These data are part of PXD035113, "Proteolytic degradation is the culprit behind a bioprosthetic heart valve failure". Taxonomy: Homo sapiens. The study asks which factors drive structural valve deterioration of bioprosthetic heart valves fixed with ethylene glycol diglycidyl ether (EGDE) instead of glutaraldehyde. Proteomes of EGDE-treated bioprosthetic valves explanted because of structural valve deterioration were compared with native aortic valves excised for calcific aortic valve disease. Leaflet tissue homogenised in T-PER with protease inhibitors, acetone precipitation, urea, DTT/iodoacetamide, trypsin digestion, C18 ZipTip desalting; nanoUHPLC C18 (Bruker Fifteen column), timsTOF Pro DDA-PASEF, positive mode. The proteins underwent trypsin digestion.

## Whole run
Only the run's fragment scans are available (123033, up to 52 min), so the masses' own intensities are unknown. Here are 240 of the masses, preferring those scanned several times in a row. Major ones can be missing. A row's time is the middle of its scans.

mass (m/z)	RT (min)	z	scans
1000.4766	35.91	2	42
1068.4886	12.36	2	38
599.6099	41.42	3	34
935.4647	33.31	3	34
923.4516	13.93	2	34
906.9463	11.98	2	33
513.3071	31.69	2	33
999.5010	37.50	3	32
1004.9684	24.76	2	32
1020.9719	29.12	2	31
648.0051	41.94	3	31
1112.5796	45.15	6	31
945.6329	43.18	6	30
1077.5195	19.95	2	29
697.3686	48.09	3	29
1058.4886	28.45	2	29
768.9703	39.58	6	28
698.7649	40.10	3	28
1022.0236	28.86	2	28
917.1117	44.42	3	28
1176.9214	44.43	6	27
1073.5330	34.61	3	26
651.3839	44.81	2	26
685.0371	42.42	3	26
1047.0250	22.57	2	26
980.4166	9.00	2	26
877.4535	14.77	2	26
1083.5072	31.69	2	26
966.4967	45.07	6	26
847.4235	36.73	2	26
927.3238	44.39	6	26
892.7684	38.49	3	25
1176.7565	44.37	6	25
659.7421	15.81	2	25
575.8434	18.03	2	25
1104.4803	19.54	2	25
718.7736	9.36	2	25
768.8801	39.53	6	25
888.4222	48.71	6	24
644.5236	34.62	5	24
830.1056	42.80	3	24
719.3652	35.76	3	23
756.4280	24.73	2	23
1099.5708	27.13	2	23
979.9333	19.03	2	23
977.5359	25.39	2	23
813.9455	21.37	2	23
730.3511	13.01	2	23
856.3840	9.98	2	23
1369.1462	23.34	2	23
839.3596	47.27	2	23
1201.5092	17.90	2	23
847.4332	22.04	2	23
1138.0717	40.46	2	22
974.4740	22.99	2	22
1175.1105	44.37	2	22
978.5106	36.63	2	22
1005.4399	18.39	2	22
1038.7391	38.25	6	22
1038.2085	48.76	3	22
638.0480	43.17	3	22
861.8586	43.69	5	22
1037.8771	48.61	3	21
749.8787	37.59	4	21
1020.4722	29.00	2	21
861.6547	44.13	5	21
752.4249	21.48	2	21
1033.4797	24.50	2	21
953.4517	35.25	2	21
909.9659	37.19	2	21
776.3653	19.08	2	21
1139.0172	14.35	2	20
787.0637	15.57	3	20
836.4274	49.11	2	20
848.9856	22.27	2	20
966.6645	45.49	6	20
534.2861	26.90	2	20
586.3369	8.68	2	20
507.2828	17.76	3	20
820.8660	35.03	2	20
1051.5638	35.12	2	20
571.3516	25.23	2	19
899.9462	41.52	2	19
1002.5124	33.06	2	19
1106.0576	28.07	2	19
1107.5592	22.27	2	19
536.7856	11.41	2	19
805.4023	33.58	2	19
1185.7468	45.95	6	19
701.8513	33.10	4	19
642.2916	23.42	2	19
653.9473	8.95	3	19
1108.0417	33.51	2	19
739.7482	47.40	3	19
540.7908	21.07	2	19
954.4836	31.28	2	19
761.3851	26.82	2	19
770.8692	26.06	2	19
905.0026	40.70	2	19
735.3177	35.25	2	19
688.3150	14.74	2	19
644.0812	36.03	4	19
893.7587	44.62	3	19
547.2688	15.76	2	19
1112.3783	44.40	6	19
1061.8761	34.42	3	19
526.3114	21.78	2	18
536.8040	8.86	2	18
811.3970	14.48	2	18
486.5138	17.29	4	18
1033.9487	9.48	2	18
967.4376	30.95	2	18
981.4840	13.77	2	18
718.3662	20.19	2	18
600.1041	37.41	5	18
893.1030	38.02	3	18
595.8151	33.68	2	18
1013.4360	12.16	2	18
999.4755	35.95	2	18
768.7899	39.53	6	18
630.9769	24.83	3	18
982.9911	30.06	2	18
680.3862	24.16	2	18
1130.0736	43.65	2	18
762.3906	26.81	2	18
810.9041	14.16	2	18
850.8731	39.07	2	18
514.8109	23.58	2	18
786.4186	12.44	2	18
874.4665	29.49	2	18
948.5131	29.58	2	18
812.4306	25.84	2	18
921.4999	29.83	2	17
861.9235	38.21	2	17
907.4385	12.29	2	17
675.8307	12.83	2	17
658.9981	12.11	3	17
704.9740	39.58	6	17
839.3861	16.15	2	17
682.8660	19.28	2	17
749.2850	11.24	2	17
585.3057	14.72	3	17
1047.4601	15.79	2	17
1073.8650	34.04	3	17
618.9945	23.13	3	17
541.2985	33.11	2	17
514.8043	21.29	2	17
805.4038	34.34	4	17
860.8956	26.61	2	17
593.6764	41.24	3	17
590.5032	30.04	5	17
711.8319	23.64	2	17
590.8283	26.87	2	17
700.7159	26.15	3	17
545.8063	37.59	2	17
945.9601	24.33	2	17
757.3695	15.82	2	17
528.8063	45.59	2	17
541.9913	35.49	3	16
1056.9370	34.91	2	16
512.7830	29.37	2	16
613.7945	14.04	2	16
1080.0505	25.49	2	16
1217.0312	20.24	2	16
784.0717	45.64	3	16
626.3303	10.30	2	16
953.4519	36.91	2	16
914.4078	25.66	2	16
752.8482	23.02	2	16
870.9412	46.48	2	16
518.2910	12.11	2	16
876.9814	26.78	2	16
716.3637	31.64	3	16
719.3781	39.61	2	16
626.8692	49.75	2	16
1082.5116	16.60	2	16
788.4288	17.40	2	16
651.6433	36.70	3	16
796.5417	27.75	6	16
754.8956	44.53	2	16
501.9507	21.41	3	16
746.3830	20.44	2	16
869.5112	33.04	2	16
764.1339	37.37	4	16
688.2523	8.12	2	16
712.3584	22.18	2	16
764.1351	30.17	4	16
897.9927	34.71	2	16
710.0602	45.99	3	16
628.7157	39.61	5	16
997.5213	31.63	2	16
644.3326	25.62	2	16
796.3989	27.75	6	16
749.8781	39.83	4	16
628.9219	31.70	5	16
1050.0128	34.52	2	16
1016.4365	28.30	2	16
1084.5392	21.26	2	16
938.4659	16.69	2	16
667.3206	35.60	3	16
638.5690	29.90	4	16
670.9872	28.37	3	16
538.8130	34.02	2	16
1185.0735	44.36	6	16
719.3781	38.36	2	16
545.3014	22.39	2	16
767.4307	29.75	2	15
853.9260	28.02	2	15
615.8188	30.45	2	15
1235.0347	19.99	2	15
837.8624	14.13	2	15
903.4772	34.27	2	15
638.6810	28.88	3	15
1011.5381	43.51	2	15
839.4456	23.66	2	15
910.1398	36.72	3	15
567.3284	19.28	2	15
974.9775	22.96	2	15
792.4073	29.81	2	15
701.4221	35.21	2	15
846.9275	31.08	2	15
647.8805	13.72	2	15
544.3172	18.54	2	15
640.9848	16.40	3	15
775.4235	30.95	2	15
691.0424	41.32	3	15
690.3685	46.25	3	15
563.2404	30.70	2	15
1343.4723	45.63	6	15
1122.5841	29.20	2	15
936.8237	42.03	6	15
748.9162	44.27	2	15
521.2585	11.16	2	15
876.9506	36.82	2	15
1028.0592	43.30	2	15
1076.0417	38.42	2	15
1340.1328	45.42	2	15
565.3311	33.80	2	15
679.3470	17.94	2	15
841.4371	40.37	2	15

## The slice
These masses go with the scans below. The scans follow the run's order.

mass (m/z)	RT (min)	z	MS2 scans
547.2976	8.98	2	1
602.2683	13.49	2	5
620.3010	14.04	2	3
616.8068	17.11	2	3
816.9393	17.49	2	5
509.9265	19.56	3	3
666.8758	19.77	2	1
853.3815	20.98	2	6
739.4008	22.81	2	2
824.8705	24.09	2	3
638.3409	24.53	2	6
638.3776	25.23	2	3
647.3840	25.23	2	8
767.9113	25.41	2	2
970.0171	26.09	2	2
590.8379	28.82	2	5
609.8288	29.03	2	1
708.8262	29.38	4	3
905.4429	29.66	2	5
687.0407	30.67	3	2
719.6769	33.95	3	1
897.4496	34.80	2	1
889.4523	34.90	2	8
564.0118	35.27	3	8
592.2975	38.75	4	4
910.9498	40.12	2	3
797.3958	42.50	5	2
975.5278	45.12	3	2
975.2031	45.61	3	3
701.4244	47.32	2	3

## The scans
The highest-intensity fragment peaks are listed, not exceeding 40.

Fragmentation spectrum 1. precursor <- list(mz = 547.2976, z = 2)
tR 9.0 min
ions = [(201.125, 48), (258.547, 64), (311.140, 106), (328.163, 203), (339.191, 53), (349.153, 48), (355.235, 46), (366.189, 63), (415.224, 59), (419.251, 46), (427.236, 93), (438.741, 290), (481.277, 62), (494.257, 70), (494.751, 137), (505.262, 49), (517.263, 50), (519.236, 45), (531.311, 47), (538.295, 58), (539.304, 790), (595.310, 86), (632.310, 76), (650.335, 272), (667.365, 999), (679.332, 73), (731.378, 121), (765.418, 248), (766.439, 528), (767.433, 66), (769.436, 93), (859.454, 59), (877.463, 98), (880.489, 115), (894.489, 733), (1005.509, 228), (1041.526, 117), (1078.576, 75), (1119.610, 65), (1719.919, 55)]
Ranking:
1) AQQVQGVHAR, probability 90%
Peaks accounted for: 311.140 (b3-NH3) | 328.163 (b3) | 366.189 (y3-NH3) | 427.236 (b4) | 538.295 (precursor-H2O^2+) | 539.304 (y5) | 650.335 (y6-NH3) | 667.365 (y6) | 766.439 (y7) | 877.463 (y8-NH3) | 894.489 (y8) | 1005.509 (y9-NH3)

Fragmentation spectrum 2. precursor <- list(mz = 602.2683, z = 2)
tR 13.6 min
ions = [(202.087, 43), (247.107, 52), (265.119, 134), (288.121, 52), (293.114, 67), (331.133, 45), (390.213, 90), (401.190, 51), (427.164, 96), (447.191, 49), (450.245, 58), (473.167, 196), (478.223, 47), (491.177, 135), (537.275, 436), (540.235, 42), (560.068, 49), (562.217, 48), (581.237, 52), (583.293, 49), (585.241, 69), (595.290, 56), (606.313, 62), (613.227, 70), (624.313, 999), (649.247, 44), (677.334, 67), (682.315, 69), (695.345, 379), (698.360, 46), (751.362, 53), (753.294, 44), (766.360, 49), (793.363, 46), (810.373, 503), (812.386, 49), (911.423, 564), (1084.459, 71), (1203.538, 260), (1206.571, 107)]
Ranking:
1) EYTDASFTNR, probability 99%
Peaks accounted for: 265.119 (a2) | 288.121 (TDA internal) | 293.114 (b2) | 390.213 (y3) | 491.177 (b4-H2O) | 537.275 (y4) | 562.217 (b5-H2O) | 624.313 (y5) | 649.247 (b6-H2O) | 677.334 (y6-H2O) | 695.345 (y6) | 793.363 (y7-NH3) | 810.373 (y7) | 911.423 (y8)

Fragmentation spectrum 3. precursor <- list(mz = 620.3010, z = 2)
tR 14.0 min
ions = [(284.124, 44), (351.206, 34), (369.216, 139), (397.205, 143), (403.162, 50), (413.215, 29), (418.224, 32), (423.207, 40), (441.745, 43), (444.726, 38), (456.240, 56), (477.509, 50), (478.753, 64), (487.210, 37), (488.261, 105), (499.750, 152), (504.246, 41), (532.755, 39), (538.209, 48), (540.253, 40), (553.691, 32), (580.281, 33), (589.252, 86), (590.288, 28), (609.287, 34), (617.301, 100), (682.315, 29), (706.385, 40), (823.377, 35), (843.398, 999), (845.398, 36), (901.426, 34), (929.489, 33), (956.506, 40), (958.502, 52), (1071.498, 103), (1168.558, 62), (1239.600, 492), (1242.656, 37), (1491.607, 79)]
Ranking:
1) APDLPEENQAR, probability 99%
Peaks accounted for: 284.124 (b3) | 369.216 (a4) | 397.205 (b4) | 478.753 (y8^2+) | 488.261 (y4) | 617.301 (y5) | 843.398 (y7) | 1071.498 (y9) | 1168.558 (y10) | 1239.600 (precursor)

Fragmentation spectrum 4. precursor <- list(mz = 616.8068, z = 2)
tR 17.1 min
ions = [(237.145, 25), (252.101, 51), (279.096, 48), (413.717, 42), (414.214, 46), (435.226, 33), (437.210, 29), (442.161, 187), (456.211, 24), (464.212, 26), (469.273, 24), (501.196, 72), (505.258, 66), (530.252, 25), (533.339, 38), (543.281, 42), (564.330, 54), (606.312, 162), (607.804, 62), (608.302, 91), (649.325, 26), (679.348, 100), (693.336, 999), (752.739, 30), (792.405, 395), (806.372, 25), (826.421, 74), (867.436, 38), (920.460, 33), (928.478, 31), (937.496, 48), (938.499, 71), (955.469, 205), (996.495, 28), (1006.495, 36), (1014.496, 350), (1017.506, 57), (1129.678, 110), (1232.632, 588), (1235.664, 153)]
Ranking:
1) FASTFDKNFR, probability 99%
Peaks accounted for: 413.717 (y6^2+) | 456.211 (b8^2+) | 543.281 (y9^2+) | 564.330 (y4) | 607.804 (precursor-H2O^2+) | 608.302 (precursor-NH3^2+) | 679.348 (y5) | 826.421 (y6) | 996.495 (y8-H2O) | 1014.496 (y8)
Probable co-eluting peptide: DYYVSTAVC(+57.02)R/2 at m/z 617.28, with 279.096 (b2) | 442.161 (b3) | 505.258 (y4) | 693.336 (y6) | 792.405 (y7) | 955.469 (y8)

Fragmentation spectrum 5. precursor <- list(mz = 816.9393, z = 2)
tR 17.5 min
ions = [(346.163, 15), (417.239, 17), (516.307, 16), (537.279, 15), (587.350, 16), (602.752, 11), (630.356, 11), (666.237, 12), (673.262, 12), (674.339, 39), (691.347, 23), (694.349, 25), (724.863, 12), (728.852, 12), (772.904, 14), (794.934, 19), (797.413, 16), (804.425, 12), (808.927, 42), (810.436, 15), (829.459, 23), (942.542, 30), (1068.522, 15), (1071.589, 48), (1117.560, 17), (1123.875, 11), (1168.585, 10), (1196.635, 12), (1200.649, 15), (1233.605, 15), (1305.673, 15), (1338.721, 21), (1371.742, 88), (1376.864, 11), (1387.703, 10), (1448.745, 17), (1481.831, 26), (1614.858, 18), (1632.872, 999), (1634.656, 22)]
Ranking:
1) (+57.02)-YVNKEIQNAVNGVK, probability 30%
2) YVNK(+57.02)EIQNAVNGVK, probability 5%
3) something unlisted, probability 65%
The site of the modification is ambiguous.
Peaks accounted for under the best match: 417.239 (y4) | 516.307 (y5) | 587.350 (y6) | 691.347 (b5) | 694.349 (b12^2+) | 804.425 (b6) | 829.459 (y8) | 942.542 (y9) | 1071.589 (y10) | 1117.560 (b9) | 1387.703 (b12) | 1632.872 (precursor)

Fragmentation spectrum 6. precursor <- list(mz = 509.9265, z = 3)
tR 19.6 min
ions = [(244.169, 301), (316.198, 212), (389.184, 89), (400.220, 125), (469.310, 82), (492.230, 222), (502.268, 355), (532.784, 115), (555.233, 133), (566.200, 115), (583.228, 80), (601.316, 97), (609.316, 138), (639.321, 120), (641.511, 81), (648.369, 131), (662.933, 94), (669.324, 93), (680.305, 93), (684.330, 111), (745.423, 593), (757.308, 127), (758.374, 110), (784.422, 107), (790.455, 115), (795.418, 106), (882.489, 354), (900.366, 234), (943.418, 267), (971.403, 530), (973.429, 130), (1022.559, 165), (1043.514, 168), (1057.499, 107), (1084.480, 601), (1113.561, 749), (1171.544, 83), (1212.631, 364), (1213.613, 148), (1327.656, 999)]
Ranking:
1) SIDVAC(+57.02)HPGYALPK, probability 99%
Peaks accounted for: 244.169 (y2) | 389.184 (PGYA internal) | 502.268 (PGYAL internal) | 648.369 (y6) | 745.423 (y7) | 882.489 (y8) | 1113.561 (y10) | 1171.544 (b11) | 1212.631 (y11) | 1327.656 (y12)

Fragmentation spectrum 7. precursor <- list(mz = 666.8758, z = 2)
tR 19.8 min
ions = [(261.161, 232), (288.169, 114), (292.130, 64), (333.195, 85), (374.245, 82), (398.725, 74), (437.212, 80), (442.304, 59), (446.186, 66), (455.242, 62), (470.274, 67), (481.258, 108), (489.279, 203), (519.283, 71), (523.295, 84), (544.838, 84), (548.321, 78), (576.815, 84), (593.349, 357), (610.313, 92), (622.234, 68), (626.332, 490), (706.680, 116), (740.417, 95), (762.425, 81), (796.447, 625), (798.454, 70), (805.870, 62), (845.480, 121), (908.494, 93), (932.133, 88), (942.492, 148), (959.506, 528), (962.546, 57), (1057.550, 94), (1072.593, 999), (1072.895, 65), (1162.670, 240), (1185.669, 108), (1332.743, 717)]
Ranking:
1) FLLYGLHEGKR, probability 99%
Peaks accounted for: 261.161 (b2) | 374.245 (b3) | 398.725 (y7^2+) | 437.212 (GLHE internal) | 489.279 (y4) | 593.349 (y10^2+) | 626.332 (y5) | 796.447 (y7) | 942.492 (y8-NH3) | 959.506 (y8) | 1072.593 (y9) | 1185.669 (y10) | 1332.743 (precursor)

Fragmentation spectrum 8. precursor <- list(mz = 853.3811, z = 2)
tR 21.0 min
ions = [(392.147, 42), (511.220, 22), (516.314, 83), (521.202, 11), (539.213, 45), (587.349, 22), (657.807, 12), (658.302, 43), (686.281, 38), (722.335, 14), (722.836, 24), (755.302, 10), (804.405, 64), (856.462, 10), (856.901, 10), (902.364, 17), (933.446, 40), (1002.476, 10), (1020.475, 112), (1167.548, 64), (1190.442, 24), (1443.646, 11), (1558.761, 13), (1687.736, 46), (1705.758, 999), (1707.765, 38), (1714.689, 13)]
Ranking:
1) FDEFFSEGC(+57.02)APGSKK, probability 99%
Peaks accounted for: 392.147 (b3) | 511.220 (a4) | 516.314 (y5) | 521.202 (b4-H2O) | 539.213 (b4) | 587.349 (y6) | 657.807 (y12^2+) | 686.281 (b5) | 722.335 (y13^2+) | 722.836 (y13^2+ isotope) | 755.302 (b6-H2O) | 804.405 (y8) | 902.364 (b7) | 933.446 (y9) | 1002.476 (y10-H2O) | 1020.475 (y10) | 1167.548 (y11) | 1190.442 (b10) | 1443.646 (y13) | 1705.758 (precursor)

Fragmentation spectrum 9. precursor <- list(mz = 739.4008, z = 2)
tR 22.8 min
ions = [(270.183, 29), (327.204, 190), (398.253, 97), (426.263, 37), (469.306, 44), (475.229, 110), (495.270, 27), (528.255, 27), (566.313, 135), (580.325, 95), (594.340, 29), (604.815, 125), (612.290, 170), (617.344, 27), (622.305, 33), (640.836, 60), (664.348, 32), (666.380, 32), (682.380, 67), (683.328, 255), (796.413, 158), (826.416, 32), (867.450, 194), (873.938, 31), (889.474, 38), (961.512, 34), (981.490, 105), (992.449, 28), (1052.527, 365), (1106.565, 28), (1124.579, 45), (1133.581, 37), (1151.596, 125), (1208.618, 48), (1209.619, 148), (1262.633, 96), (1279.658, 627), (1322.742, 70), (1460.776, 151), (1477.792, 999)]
Ranking:
1) VVAGVANALAHRYH, probability 90%
Peaks accounted for: 270.183 (b3) | 327.204 (b4) | 426.263 (b5) | 475.229 (y3) | 580.325 (b12^2+) | 604.815 (y11^2+) | 612.290 (y4) | 682.380 (b8) | 683.328 (y5) | 796.413 (y6) | 867.450 (y7) | 981.490 (y8) | 1052.527 (y9) | 1151.596 (y10) | 1208.618 (y11) | 1262.633 (y12-NH3) | 1279.658 (y12) | 1322.742 (b13) | 1477.792 (precursor)

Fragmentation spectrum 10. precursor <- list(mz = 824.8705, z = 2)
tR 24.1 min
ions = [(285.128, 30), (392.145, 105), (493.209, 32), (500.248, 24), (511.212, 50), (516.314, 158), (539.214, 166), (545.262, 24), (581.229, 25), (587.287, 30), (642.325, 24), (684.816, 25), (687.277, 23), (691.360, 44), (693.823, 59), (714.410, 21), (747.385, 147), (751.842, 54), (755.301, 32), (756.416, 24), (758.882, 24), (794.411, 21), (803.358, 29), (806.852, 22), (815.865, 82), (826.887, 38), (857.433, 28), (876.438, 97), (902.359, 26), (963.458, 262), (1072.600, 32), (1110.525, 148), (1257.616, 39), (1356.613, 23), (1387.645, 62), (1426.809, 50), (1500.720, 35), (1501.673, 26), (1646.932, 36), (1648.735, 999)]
Relative to scan 8, the neutral mass is about 57.02 Da lighter. Recurring here: scan 8's b3, b4, b7 and y5. Moved by the same mass, divided by the ion's charge: that scan's y8 to 747.385, y9 to 876.438, y10 to 963.458, y11 to 1110.525, y13^2+ to 693.823.
Ranking:
1) FDEFFSEGCAPGSKK, probability 99%
Peaks accounted for: 392.145 (b3) | 516.314 (y5) | 539.214 (b4) | 684.816 (y13-H2O^2+) | 693.823 (y13^2+) | 747.385 (y8) | 755.301 (b6-H2O) | 815.865 (precursor-H2O^2+) | 876.438 (y9) | 902.359 (b7) | 963.458 (y10) | 1110.525 (y11) | 1501.673 (y14) | 1648.735 (precursor)

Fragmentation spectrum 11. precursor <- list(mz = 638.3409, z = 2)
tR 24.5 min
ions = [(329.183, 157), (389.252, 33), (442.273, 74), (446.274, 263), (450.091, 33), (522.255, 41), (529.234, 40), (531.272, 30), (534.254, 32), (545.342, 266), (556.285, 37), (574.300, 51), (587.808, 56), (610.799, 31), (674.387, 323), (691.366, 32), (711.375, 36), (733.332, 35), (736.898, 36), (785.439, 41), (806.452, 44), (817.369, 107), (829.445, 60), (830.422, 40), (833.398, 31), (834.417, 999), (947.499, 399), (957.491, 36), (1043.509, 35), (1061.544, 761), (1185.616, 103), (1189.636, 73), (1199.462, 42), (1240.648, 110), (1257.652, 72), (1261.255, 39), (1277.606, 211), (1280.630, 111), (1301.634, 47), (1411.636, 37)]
Ranking:
1) TLNIC(+57.02)EVGTIR, probability 99%
Peaks accounted for: 329.183 (b3) | 389.252 (y3) | 446.274 (y4) | 531.272 (y9^2+) | 545.342 (y5) | 674.387 (y6) | 834.417 (y7) | 947.499 (y8) | 1061.544 (y9)

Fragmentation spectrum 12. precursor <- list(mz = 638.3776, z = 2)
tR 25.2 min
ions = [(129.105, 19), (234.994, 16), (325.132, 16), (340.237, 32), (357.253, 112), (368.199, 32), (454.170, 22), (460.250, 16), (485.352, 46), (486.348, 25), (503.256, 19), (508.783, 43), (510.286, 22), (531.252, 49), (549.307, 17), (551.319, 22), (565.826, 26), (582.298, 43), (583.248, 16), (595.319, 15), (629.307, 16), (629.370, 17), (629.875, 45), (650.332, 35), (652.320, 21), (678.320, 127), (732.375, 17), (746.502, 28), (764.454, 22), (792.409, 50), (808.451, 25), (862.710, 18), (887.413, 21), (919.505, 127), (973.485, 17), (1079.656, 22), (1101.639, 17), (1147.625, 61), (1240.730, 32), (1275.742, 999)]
Ranking:
1) QS(-18.01)GLYFIKPLK, probability 80%
2) something unlisted, probability 20%
Peaks accounted for: 357.253 (y3) | 368.199 (b4) | 460.250 (b8^2+) | 485.352 (y4) | 508.783 (b9^2+) | 531.252 (b5) | 565.826 (y10-NH3^2+) | 629.370 (precursor-H2O^2+) | 629.875 (precursor-NH3^2+) | 650.332 (a6) | 678.320 (b6) | 919.505 (b8) | 1275.742 (precursor)

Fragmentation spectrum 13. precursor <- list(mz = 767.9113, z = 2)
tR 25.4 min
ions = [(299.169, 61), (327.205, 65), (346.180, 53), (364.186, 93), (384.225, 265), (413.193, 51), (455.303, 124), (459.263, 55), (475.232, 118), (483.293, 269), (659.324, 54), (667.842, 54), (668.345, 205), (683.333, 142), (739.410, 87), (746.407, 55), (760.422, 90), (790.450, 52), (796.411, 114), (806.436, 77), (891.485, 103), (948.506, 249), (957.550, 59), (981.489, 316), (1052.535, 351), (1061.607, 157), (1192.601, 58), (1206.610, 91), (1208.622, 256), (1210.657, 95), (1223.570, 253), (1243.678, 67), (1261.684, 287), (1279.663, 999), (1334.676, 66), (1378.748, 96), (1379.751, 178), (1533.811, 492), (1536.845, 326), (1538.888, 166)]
Relative to scan 9, the neutral mass is about 57.02 Da heavier. The peaks in common include that scan's y3, y5, y6, y8, y9, y11 and y12. Shifted by that mass: scan 9's b3 to 327.205, b4 to 384.225, b5 to 483.293, b8 to 739.410, b13 to 1379.751.
Ranking:
1) (+57.02)-VVAGVANALAHRYH, probability 90%
Peaks accounted for: 299.169 (NAL internal) | 327.205 (b3) | 384.225 (b4) | 475.232 (y3) | 483.293 (b5) | 683.333 (y5) | 739.410 (b8) | 796.411 (y6) | 981.489 (y8) | 1052.535 (y9) | 1208.622 (y11) | 1279.663 (y12) | 1378.748 (y13) | 1379.751 (b13)

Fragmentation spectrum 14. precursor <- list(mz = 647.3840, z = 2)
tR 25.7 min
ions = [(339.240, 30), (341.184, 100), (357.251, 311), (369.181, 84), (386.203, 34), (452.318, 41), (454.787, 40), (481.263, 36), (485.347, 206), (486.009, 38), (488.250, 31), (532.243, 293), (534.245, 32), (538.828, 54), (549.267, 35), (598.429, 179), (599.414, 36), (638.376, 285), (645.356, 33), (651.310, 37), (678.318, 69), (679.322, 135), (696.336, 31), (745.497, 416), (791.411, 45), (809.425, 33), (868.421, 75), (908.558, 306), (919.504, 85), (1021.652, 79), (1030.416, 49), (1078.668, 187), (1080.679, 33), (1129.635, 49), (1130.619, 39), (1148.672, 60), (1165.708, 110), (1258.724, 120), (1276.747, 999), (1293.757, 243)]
Ranking:
1) QSGLYFIKPLK, probability 99%
Peaks accounted for: 339.240 (y3-H2O) | 357.251 (y3) | 369.181 (b4-NH3) | 386.203 (b4) | 454.787 (y7^2+) | 485.347 (y4) | 532.243 (b5-NH3) | 549.267 (b5) | 598.429 (y5) | 638.376 (precursor-H2O^2+) | 678.318 (b6-H2O) | 679.322 (b6-NH3) | 696.336 (b6) | 745.497 (y6) | 791.411 (b7-H2O) | 809.425 (b7) | 908.558 (y7) | 919.504 (b8-H2O) | 1021.652 (y8) | 1078.668 (y9) | 1129.635 (b10-H2O) | 1130.619 (b10-NH3) | 1148.672 (y10-NH3) | 1165.708 (y10) | 1293.757 (precursor)

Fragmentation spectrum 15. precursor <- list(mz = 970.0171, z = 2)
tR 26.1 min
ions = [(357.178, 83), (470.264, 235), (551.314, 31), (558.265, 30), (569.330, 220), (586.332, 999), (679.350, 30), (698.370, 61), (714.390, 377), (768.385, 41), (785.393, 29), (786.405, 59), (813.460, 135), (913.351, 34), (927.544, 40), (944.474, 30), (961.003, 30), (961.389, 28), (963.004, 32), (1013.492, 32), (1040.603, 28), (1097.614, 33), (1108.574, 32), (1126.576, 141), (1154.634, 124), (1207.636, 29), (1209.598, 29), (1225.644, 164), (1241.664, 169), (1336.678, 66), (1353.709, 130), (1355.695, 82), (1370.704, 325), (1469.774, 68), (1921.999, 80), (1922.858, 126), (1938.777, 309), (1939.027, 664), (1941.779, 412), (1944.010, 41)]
Ranking:
1) VKDQGSVVPESLKDQGPR, probability 60%
2) TAEREQVSLRAWSLHR, probability 5%
3) something unlisted, probability 35%
The evidence is split between these peptides.
Peaks accounted for under the best match: 714.390 (b7) | 813.460 (b8) | 961.003 (precursor-H2O^2+) | 1108.574 (b11-H2O) | 1126.576 (b11) | 1207.636 (y11-H2O) | 1225.644 (y11) | 1939.027 (precursor)

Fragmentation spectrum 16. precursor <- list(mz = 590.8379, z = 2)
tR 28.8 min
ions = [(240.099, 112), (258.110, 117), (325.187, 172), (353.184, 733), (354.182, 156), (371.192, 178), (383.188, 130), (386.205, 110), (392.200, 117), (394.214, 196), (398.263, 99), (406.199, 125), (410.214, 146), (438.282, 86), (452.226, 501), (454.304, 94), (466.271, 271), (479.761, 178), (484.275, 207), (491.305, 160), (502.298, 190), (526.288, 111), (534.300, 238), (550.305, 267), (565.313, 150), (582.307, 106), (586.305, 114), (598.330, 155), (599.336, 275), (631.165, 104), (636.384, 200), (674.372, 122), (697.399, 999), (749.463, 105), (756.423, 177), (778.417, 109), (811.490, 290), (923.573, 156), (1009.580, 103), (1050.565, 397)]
Ranking:
1) EQLLVGGSHLK, probability 99%
Peaks accounted for: 240.099 (b2-H2O) | 258.110 (b2) | 353.184 (b3-H2O) | 371.192 (b3) | 454.304 (QLLV internal) | 466.271 (b4-H2O) | 484.275 (b4) | 598.330 (y6) | 697.399 (b7) | 923.573 (y9)

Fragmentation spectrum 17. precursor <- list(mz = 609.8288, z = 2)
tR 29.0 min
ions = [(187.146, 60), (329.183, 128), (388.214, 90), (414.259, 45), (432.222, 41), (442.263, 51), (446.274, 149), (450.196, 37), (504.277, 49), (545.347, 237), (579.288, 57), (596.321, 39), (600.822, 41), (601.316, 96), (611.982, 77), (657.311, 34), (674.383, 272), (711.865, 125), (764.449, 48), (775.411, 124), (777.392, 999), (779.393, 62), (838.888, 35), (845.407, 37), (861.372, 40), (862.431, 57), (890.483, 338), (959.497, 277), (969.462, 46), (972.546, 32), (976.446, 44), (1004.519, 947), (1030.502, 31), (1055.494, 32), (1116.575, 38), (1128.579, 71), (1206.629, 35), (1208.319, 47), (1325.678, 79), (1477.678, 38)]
Against scan 11, the neutral mass is about 57.02 Da lighter. Recurring here: scan 11's b3, y4, y5 and y6. Moved by the same mass: that scan's y7 to 777.392, y8 to 890.483, y9 to 1004.519.
Ranking:
1) TLNICEVGTIR, probability 99%
Peaks accounted for: 187.146 (a2) | 329.183 (b3) | 442.263 (b4) | 446.274 (y4) | 545.347 (y5) | 600.822 (precursor-H2O^2+) | 601.316 (precursor-NH3^2+) | 674.383 (y6) | 777.392 (y7) | 890.483 (y8) | 1004.519 (y9)

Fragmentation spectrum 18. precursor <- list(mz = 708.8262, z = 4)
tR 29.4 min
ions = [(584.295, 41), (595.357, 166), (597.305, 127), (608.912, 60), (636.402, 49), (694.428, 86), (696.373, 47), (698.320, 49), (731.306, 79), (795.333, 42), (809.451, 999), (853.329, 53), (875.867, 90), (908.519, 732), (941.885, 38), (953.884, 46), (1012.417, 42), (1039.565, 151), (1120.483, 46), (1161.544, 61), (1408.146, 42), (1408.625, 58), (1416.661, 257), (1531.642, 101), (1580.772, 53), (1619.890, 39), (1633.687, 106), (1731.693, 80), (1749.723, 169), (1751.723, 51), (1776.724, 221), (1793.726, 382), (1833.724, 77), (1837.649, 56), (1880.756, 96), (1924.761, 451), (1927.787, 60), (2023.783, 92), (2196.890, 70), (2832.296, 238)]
Ranking:
1) LVRPEVDVMC(+57.02)TAFH(+15.99)DNEETFLKK + a calcium ion in place of two protons (+37.947 Da) (site open), probability 35%
2) something unlisted, probability 65%
Peaks accounted for: 595.357 (b5) | 636.402 (y5) | 694.428 (b6) | 731.306 (y11^2+) | 809.451 (b7) | 908.519 (b8) | 953.884 (y15-H2O^2+) | 1012.417 (y16^2+) | 1039.565 (b9) | 1633.687 (y13) | 1776.724 (y14-NH3) | 1793.726 (y14) | 1924.761 (y15) | 2196.890 (b18) | 2832.296 (precursor)

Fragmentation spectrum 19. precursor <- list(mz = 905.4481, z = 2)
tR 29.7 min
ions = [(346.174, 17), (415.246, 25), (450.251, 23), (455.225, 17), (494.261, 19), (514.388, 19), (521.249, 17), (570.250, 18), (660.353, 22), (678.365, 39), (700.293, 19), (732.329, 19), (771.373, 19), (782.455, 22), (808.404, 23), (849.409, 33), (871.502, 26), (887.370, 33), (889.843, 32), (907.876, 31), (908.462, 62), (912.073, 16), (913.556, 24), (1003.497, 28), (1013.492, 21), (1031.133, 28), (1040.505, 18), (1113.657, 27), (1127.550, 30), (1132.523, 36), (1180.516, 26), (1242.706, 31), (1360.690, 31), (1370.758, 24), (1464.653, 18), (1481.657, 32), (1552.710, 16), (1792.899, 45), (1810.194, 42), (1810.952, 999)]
Ranking:
1) LKSW(+15.99)FEPLVEDM(+15.99)QR, probability 35%
2) something unlisted, probability 65%
Peaks accounted for: 660.353 (b5-H2O) | 678.365 (b5) | 732.329 (y11-H2O^2+) | 1003.497 (y8) | 1132.523 (y9) | 1360.690 (b11) | 1464.653 (y11-NH3) | 1481.657 (y11)

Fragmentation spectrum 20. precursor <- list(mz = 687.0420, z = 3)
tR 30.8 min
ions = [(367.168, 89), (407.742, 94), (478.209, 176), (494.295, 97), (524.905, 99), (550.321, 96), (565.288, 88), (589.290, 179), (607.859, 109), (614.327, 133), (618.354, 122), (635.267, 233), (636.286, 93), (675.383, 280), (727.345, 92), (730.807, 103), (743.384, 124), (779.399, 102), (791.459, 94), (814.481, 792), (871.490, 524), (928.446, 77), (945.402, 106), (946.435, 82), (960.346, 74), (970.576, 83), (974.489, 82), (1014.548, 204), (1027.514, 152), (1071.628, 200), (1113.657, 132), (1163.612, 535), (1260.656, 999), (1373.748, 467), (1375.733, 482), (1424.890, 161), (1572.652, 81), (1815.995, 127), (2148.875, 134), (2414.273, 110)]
Ranking:
1) (+57.02)-LFDSDPITVTVPVEVSRK, probability 35%
2) something unlisted, probability 65%
Peaks accounted for: 407.742 (y7^2+) | 607.859 (y11^2+) | 618.354 (y5) | 635.267 (b5) | 814.481 (y7) | 928.446 (b8-H2O) | 946.435 (b8) | 1027.514 (b9-H2O) | 1113.657 (y10)

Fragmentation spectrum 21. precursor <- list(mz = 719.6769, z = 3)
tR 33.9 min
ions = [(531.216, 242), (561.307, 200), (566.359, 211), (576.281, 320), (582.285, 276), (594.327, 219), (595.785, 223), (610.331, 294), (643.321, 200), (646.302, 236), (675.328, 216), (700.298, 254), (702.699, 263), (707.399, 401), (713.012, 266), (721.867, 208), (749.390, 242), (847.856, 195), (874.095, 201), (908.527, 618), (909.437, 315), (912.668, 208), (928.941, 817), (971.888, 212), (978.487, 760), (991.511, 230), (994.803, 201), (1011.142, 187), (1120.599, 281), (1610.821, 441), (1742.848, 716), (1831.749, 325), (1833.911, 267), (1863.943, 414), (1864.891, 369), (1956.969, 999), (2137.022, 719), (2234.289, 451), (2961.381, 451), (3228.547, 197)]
Ranking:
1) SNVDMDFEVENAVLGKDFK, probability 90%
Peaks accounted for: 594.327 (y5) | 610.331 (y11^2+) | 707.399 (y6) | 928.941 (y16^2+) | 978.487 (y17^2+) | 1120.599 (y10) | 1610.821 (y14)

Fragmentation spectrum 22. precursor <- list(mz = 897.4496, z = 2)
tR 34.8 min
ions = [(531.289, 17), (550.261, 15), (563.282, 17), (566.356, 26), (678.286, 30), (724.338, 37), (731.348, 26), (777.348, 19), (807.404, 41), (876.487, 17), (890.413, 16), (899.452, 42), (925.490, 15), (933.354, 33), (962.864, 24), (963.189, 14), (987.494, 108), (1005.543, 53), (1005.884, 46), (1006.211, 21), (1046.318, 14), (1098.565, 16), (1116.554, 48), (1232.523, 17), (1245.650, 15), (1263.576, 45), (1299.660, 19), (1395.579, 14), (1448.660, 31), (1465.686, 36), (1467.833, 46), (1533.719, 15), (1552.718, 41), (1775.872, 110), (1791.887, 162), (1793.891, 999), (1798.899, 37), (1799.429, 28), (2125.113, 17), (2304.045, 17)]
Ranking:
1) LKSW(+15.99)FEPLVEDMQR, probability 90%
Peaks accounted for: 531.289 (b4) | 550.261 (y9-NH3^2+) | 678.286 (y5) | 724.338 (y11-H2O^2+) | 777.348 (y6) | 807.404 (b6) | 987.494 (y8) | 1116.554 (y9) | 1245.650 (b10) | 1448.660 (y11-NH3) | 1465.686 (y11) | 1552.718 (y12) | 1793.891 (precursor)

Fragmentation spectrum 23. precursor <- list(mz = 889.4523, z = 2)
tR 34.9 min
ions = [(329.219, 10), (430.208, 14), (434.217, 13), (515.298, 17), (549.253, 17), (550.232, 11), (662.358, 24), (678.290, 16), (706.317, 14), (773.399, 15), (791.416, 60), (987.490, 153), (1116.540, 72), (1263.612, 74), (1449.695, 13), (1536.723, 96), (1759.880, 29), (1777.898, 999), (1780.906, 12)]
Against scan 22, the neutral mass is about 15.99 Da lighter. The peaks in common include scan 22's y5, y8 and y9. Moved by the same mass: that scan's b4 to 515.298, b6 to 791.416, y11 to 1449.695, y12 to 1536.723.
Ranking:
1) LKSWFEPLVEDMQR, probability 99%
Peaks accounted for: 329.219 (b3) | 434.217 (y3) | 515.298 (b4) | 549.253 (y4) | 550.232 (SWFE internal) | 662.358 (b5) | 678.290 (y5) | 773.399 (b6-H2O) | 791.416 (b6) | 987.490 (y8) | 1116.540 (y9) | 1263.612 (y10) | 1449.695 (y11) | 1536.723 (y12) | 1777.898 (precursor)

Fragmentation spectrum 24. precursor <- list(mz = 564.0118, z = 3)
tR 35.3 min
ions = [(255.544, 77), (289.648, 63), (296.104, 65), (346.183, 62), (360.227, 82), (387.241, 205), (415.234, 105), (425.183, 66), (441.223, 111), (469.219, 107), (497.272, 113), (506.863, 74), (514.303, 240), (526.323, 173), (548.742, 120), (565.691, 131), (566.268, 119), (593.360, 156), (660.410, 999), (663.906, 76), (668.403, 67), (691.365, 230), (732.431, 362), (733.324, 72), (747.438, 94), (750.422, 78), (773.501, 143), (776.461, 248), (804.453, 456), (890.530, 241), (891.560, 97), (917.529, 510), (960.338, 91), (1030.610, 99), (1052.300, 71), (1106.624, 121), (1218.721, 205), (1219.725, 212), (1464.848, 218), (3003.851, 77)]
Ranking:
1) ILHVFHGLLPGFLVK, probability 90%
Peaks accounted for: 360.227 (FLV internal) | 415.234 (LPGF internal) | 441.223 (VFHG internal) | 514.303 (PGFLV internal) | 660.410 (y6) | 663.906 (y12^2+) | 732.431 (y13^2+) | 747.438 (b6) | 773.501 (y7) | 776.461 (a7) | 804.453 (b7) | 917.529 (b8) | 1030.610 (b9)

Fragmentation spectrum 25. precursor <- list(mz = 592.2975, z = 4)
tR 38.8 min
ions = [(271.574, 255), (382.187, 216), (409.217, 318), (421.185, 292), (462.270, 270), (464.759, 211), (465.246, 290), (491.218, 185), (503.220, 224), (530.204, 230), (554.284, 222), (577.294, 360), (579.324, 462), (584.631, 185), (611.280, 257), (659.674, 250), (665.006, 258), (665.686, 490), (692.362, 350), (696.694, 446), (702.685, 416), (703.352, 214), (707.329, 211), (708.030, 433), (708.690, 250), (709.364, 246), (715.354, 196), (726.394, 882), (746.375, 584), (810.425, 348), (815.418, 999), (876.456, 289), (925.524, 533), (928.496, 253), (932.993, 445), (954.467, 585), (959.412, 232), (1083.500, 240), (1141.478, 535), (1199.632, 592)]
Ranking:
1) MLEEIMKYEASILTHDSSIR, probability 90%
Peaks accounted for: 462.270 (y4) | 503.220 (b4) | 577.294 (y5) | 611.280 (b10-NH3^2+) | 665.006 (y17^3+) | 708.030 (y18^3+) | 746.375 (y13^2+) | 810.425 (y14^2+) | 928.496 (y8) | 1199.632 (y11)

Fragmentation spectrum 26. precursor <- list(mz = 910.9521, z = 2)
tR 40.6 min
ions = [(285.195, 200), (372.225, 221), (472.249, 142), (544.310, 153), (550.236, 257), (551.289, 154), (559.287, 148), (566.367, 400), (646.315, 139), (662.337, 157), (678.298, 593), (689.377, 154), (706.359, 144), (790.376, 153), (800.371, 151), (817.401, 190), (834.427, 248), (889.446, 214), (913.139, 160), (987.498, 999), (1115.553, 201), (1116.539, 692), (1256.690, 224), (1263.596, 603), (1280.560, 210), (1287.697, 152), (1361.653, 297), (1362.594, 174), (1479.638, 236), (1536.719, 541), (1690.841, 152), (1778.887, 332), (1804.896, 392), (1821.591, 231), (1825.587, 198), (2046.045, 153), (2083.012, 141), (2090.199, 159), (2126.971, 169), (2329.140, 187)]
Ranking:
1) LK(+43.01)SWFEPLVEDMQR, probability 35%
2) something unlisted, probability 65%
Peaks accounted for: 285.195 (b2) | 372.225 (b3) | 550.236 (SWFE internal) | 678.298 (y5) | 817.401 (b6-NH3) | 834.427 (b6) | 987.498 (y8) | 1116.539 (y9) | 1263.596 (y10) | 1536.719 (y12)

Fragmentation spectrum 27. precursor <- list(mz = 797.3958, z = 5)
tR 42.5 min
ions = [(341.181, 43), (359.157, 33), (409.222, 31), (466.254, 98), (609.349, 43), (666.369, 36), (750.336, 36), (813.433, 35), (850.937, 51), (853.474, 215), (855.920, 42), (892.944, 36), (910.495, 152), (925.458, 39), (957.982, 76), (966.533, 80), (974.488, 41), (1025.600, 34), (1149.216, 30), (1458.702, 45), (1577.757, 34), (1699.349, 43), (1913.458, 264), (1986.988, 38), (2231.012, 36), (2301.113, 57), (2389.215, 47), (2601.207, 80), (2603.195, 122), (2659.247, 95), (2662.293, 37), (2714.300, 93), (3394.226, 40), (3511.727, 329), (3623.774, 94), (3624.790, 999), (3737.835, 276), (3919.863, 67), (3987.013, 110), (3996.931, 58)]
Ranking:
1) ASSIIDELFQDRFFTREPQDTYHYLPFSLPH(+57.02)R, probability 40%
2) something unlisted, probability 60%
Peaks accounted for: 341.181 (b4-H2O) | 466.254 (y3) | 666.369 (y5) | 813.433 (y6) | 910.495 (y7) | 1577.757 (y24^2+) | 3511.727 (y27) | 3624.790 (y28) | 3737.835 (y29)

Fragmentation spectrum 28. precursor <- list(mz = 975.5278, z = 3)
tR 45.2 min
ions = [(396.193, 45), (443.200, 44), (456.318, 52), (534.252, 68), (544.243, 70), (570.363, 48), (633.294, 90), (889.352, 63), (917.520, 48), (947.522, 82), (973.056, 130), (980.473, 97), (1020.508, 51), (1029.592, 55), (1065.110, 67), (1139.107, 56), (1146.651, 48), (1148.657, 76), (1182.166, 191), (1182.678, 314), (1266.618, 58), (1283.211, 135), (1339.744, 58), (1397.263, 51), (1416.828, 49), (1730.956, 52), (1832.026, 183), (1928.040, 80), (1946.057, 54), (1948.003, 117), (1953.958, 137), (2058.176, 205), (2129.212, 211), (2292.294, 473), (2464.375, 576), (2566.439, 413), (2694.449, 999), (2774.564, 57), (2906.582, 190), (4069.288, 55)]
Ranking:
1) MVETTAYALLTSLNLKDIN(+0.98)YVNPVIK, probability 90%
Peaks accounted for: 443.200 (b4-H2O) | 456.318 (y4) | 544.243 (b5-H2O) | 570.363 (y5) | 633.294 (b6) | 947.522 (y8) | 973.056 (y17^2+) | 980.473 (b9) | 1029.592 (y18^2+) | 1065.110 (y19^2+) | 1146.651 (y20^2+) | 1182.166 (y21^2+) | 1182.678 (y21^2+ isotope) | 1283.211 (y23^2+) | 1397.263 (y25^2+) | 1416.828 (y12) | 1730.956 (y15) | 1832.026 (y16) | 1928.040 (y17-NH3) | 2058.176 (y18) | 2129.212 (y19) | 2292.294 (y20) | 2464.375 (y22) | 2694.449 (y24)

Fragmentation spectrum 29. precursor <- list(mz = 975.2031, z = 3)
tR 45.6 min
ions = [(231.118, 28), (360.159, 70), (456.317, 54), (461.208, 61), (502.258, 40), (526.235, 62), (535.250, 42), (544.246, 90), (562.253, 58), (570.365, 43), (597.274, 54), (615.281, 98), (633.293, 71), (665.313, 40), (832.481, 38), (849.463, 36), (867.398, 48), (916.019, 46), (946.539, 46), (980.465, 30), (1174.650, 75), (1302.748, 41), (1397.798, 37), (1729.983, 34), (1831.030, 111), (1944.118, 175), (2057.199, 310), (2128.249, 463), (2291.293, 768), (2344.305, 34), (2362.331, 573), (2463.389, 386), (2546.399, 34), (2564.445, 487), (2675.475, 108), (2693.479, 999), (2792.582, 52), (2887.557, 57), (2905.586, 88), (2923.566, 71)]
Compared with scan 28, the neutral mass is about 0.97 Da lighter. Recurring here: scan 28's b6, b9, y4 and y5. Moved by the same mass: that scan's y8 to 946.539, y15 to 1729.983, y16 to 1831.030, y18 to 2057.199, y19 to 2128.249.
Ranking:
1) MVETTAYALLTSLNLKDINYVNPVIK, probability 99%
Peaks accounted for: 231.118 (b2) | 360.159 (b3) | 456.317 (y4) | 461.208 (b4) | 544.246 (b5-H2O) | 562.253 (b5) | 570.365 (y5) | 615.281 (b6-H2O) | 633.293 (b6) | 832.481 (y7) | 867.398 (b8) | 916.019 (y16^2+) | 946.539 (y8) | 980.465 (b9) | 1174.650 (y10) | 1302.748 (y11) | 1397.798 (y12-H2O) | 1729.983 (y15) | 1831.030 (y16) | 1944.118 (y17) | 2057.199 (y18) | 2128.249 (y19) | 2291.293 (y20) | 2344.305 (y21-H2O) | 2362.331 (y21) | 2463.389 (y22) | 2546.399 (y23-H2O) | 2564.445 (y23) | 2675.475 (y24-H2O) | 2693.479 (y24) | 2792.582 (y25)

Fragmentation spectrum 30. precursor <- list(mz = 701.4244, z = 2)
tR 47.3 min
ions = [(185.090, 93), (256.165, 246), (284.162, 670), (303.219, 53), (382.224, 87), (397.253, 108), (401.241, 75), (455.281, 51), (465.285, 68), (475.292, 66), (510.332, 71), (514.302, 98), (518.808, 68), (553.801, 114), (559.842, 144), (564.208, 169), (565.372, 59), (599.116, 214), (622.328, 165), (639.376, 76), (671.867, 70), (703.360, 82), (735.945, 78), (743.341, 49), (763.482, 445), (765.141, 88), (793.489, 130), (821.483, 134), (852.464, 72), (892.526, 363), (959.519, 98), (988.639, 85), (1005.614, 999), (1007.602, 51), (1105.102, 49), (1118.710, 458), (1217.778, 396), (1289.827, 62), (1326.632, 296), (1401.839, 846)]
Ranking:
1) (+42.01)-AAVILESIFLKR, probability 99%
Peaks accounted for: 185.090 (b2) | 256.165 (a3) | 284.162 (b3) | 303.219 (y2) | 397.253 (b4) | 510.332 (b5) | 559.842 (y9^2+) | 639.376 (b6) | 763.482 (y6) | 821.483 (b8-H2O) | 892.526 (y7) | 1005.614 (y8) | 1118.710 (y9) | 1217.778 (y10)

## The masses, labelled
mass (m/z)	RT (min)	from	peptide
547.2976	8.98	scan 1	AQQVQGVHAR
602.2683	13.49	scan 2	EYTDASFTNR
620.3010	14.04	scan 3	APDLPEENQAR
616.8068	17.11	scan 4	FASTFDKNFR
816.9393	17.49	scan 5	(+57.02)-YVNKEIQNAVNGVK (only a guess)
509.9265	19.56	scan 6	SIDVAC(+57.02)HPGYALPK
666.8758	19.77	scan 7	FLLYGLHEGKR
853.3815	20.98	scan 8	FDEFFSEGC(+57.02)APGSKK
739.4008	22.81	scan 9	VVAGVANALAHRYH
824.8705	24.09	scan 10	FDEFFSEGCAPGSKK
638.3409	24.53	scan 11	TLNIC(+57.02)EVGTIR
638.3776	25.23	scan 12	QS(-18.01)GLYFIKPLK (uncertain)
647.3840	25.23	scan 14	QSGLYFIKPLK
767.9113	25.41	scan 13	(+57.02)-VVAGVANALAHRYH
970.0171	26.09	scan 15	VKDQGSVVPESLKDQGPR (uncertain)
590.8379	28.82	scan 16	EQLLVGGSHLK
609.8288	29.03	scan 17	TLNICEVGTIR
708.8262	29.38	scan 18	LVRPEVDVMC(+57.02)TAFH(+15.99)DNEETFLKK, carrying a calcium ion in place of two protons (+37.947 Da) at an undetermined site (only a guess)
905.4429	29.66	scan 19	LKSW(+15.99)FEPLVEDM(+15.99)QR (only a guess)
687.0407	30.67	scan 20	(+57.02)-LFDSDPITVTVPVEVSRK (only a guess)
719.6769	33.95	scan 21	SNVDMDFEVENAVLGKDFK
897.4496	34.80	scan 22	LKSW(+15.99)FEPLVEDMQR
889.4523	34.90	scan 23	LKSWFEPLVEDMQR
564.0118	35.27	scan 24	ILHVFHGLLPGFLVK
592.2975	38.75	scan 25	MLEEIMKYEASILTHDSSIR
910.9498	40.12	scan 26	LK(+43.01)SWFEPLVEDMQR (only a guess)
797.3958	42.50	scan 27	ASSIIDELFQDRFFTREPQDTYHYLPFSLPH(+57.02)R (only a guess)
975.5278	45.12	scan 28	MVETTAYALLTSLNLKDIN(+0.98)YVNPVIK
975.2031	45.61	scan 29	MVETTAYALLTSLNLKDINYVNPVIK
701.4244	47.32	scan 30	(+42.01)-AAVILESIFLKR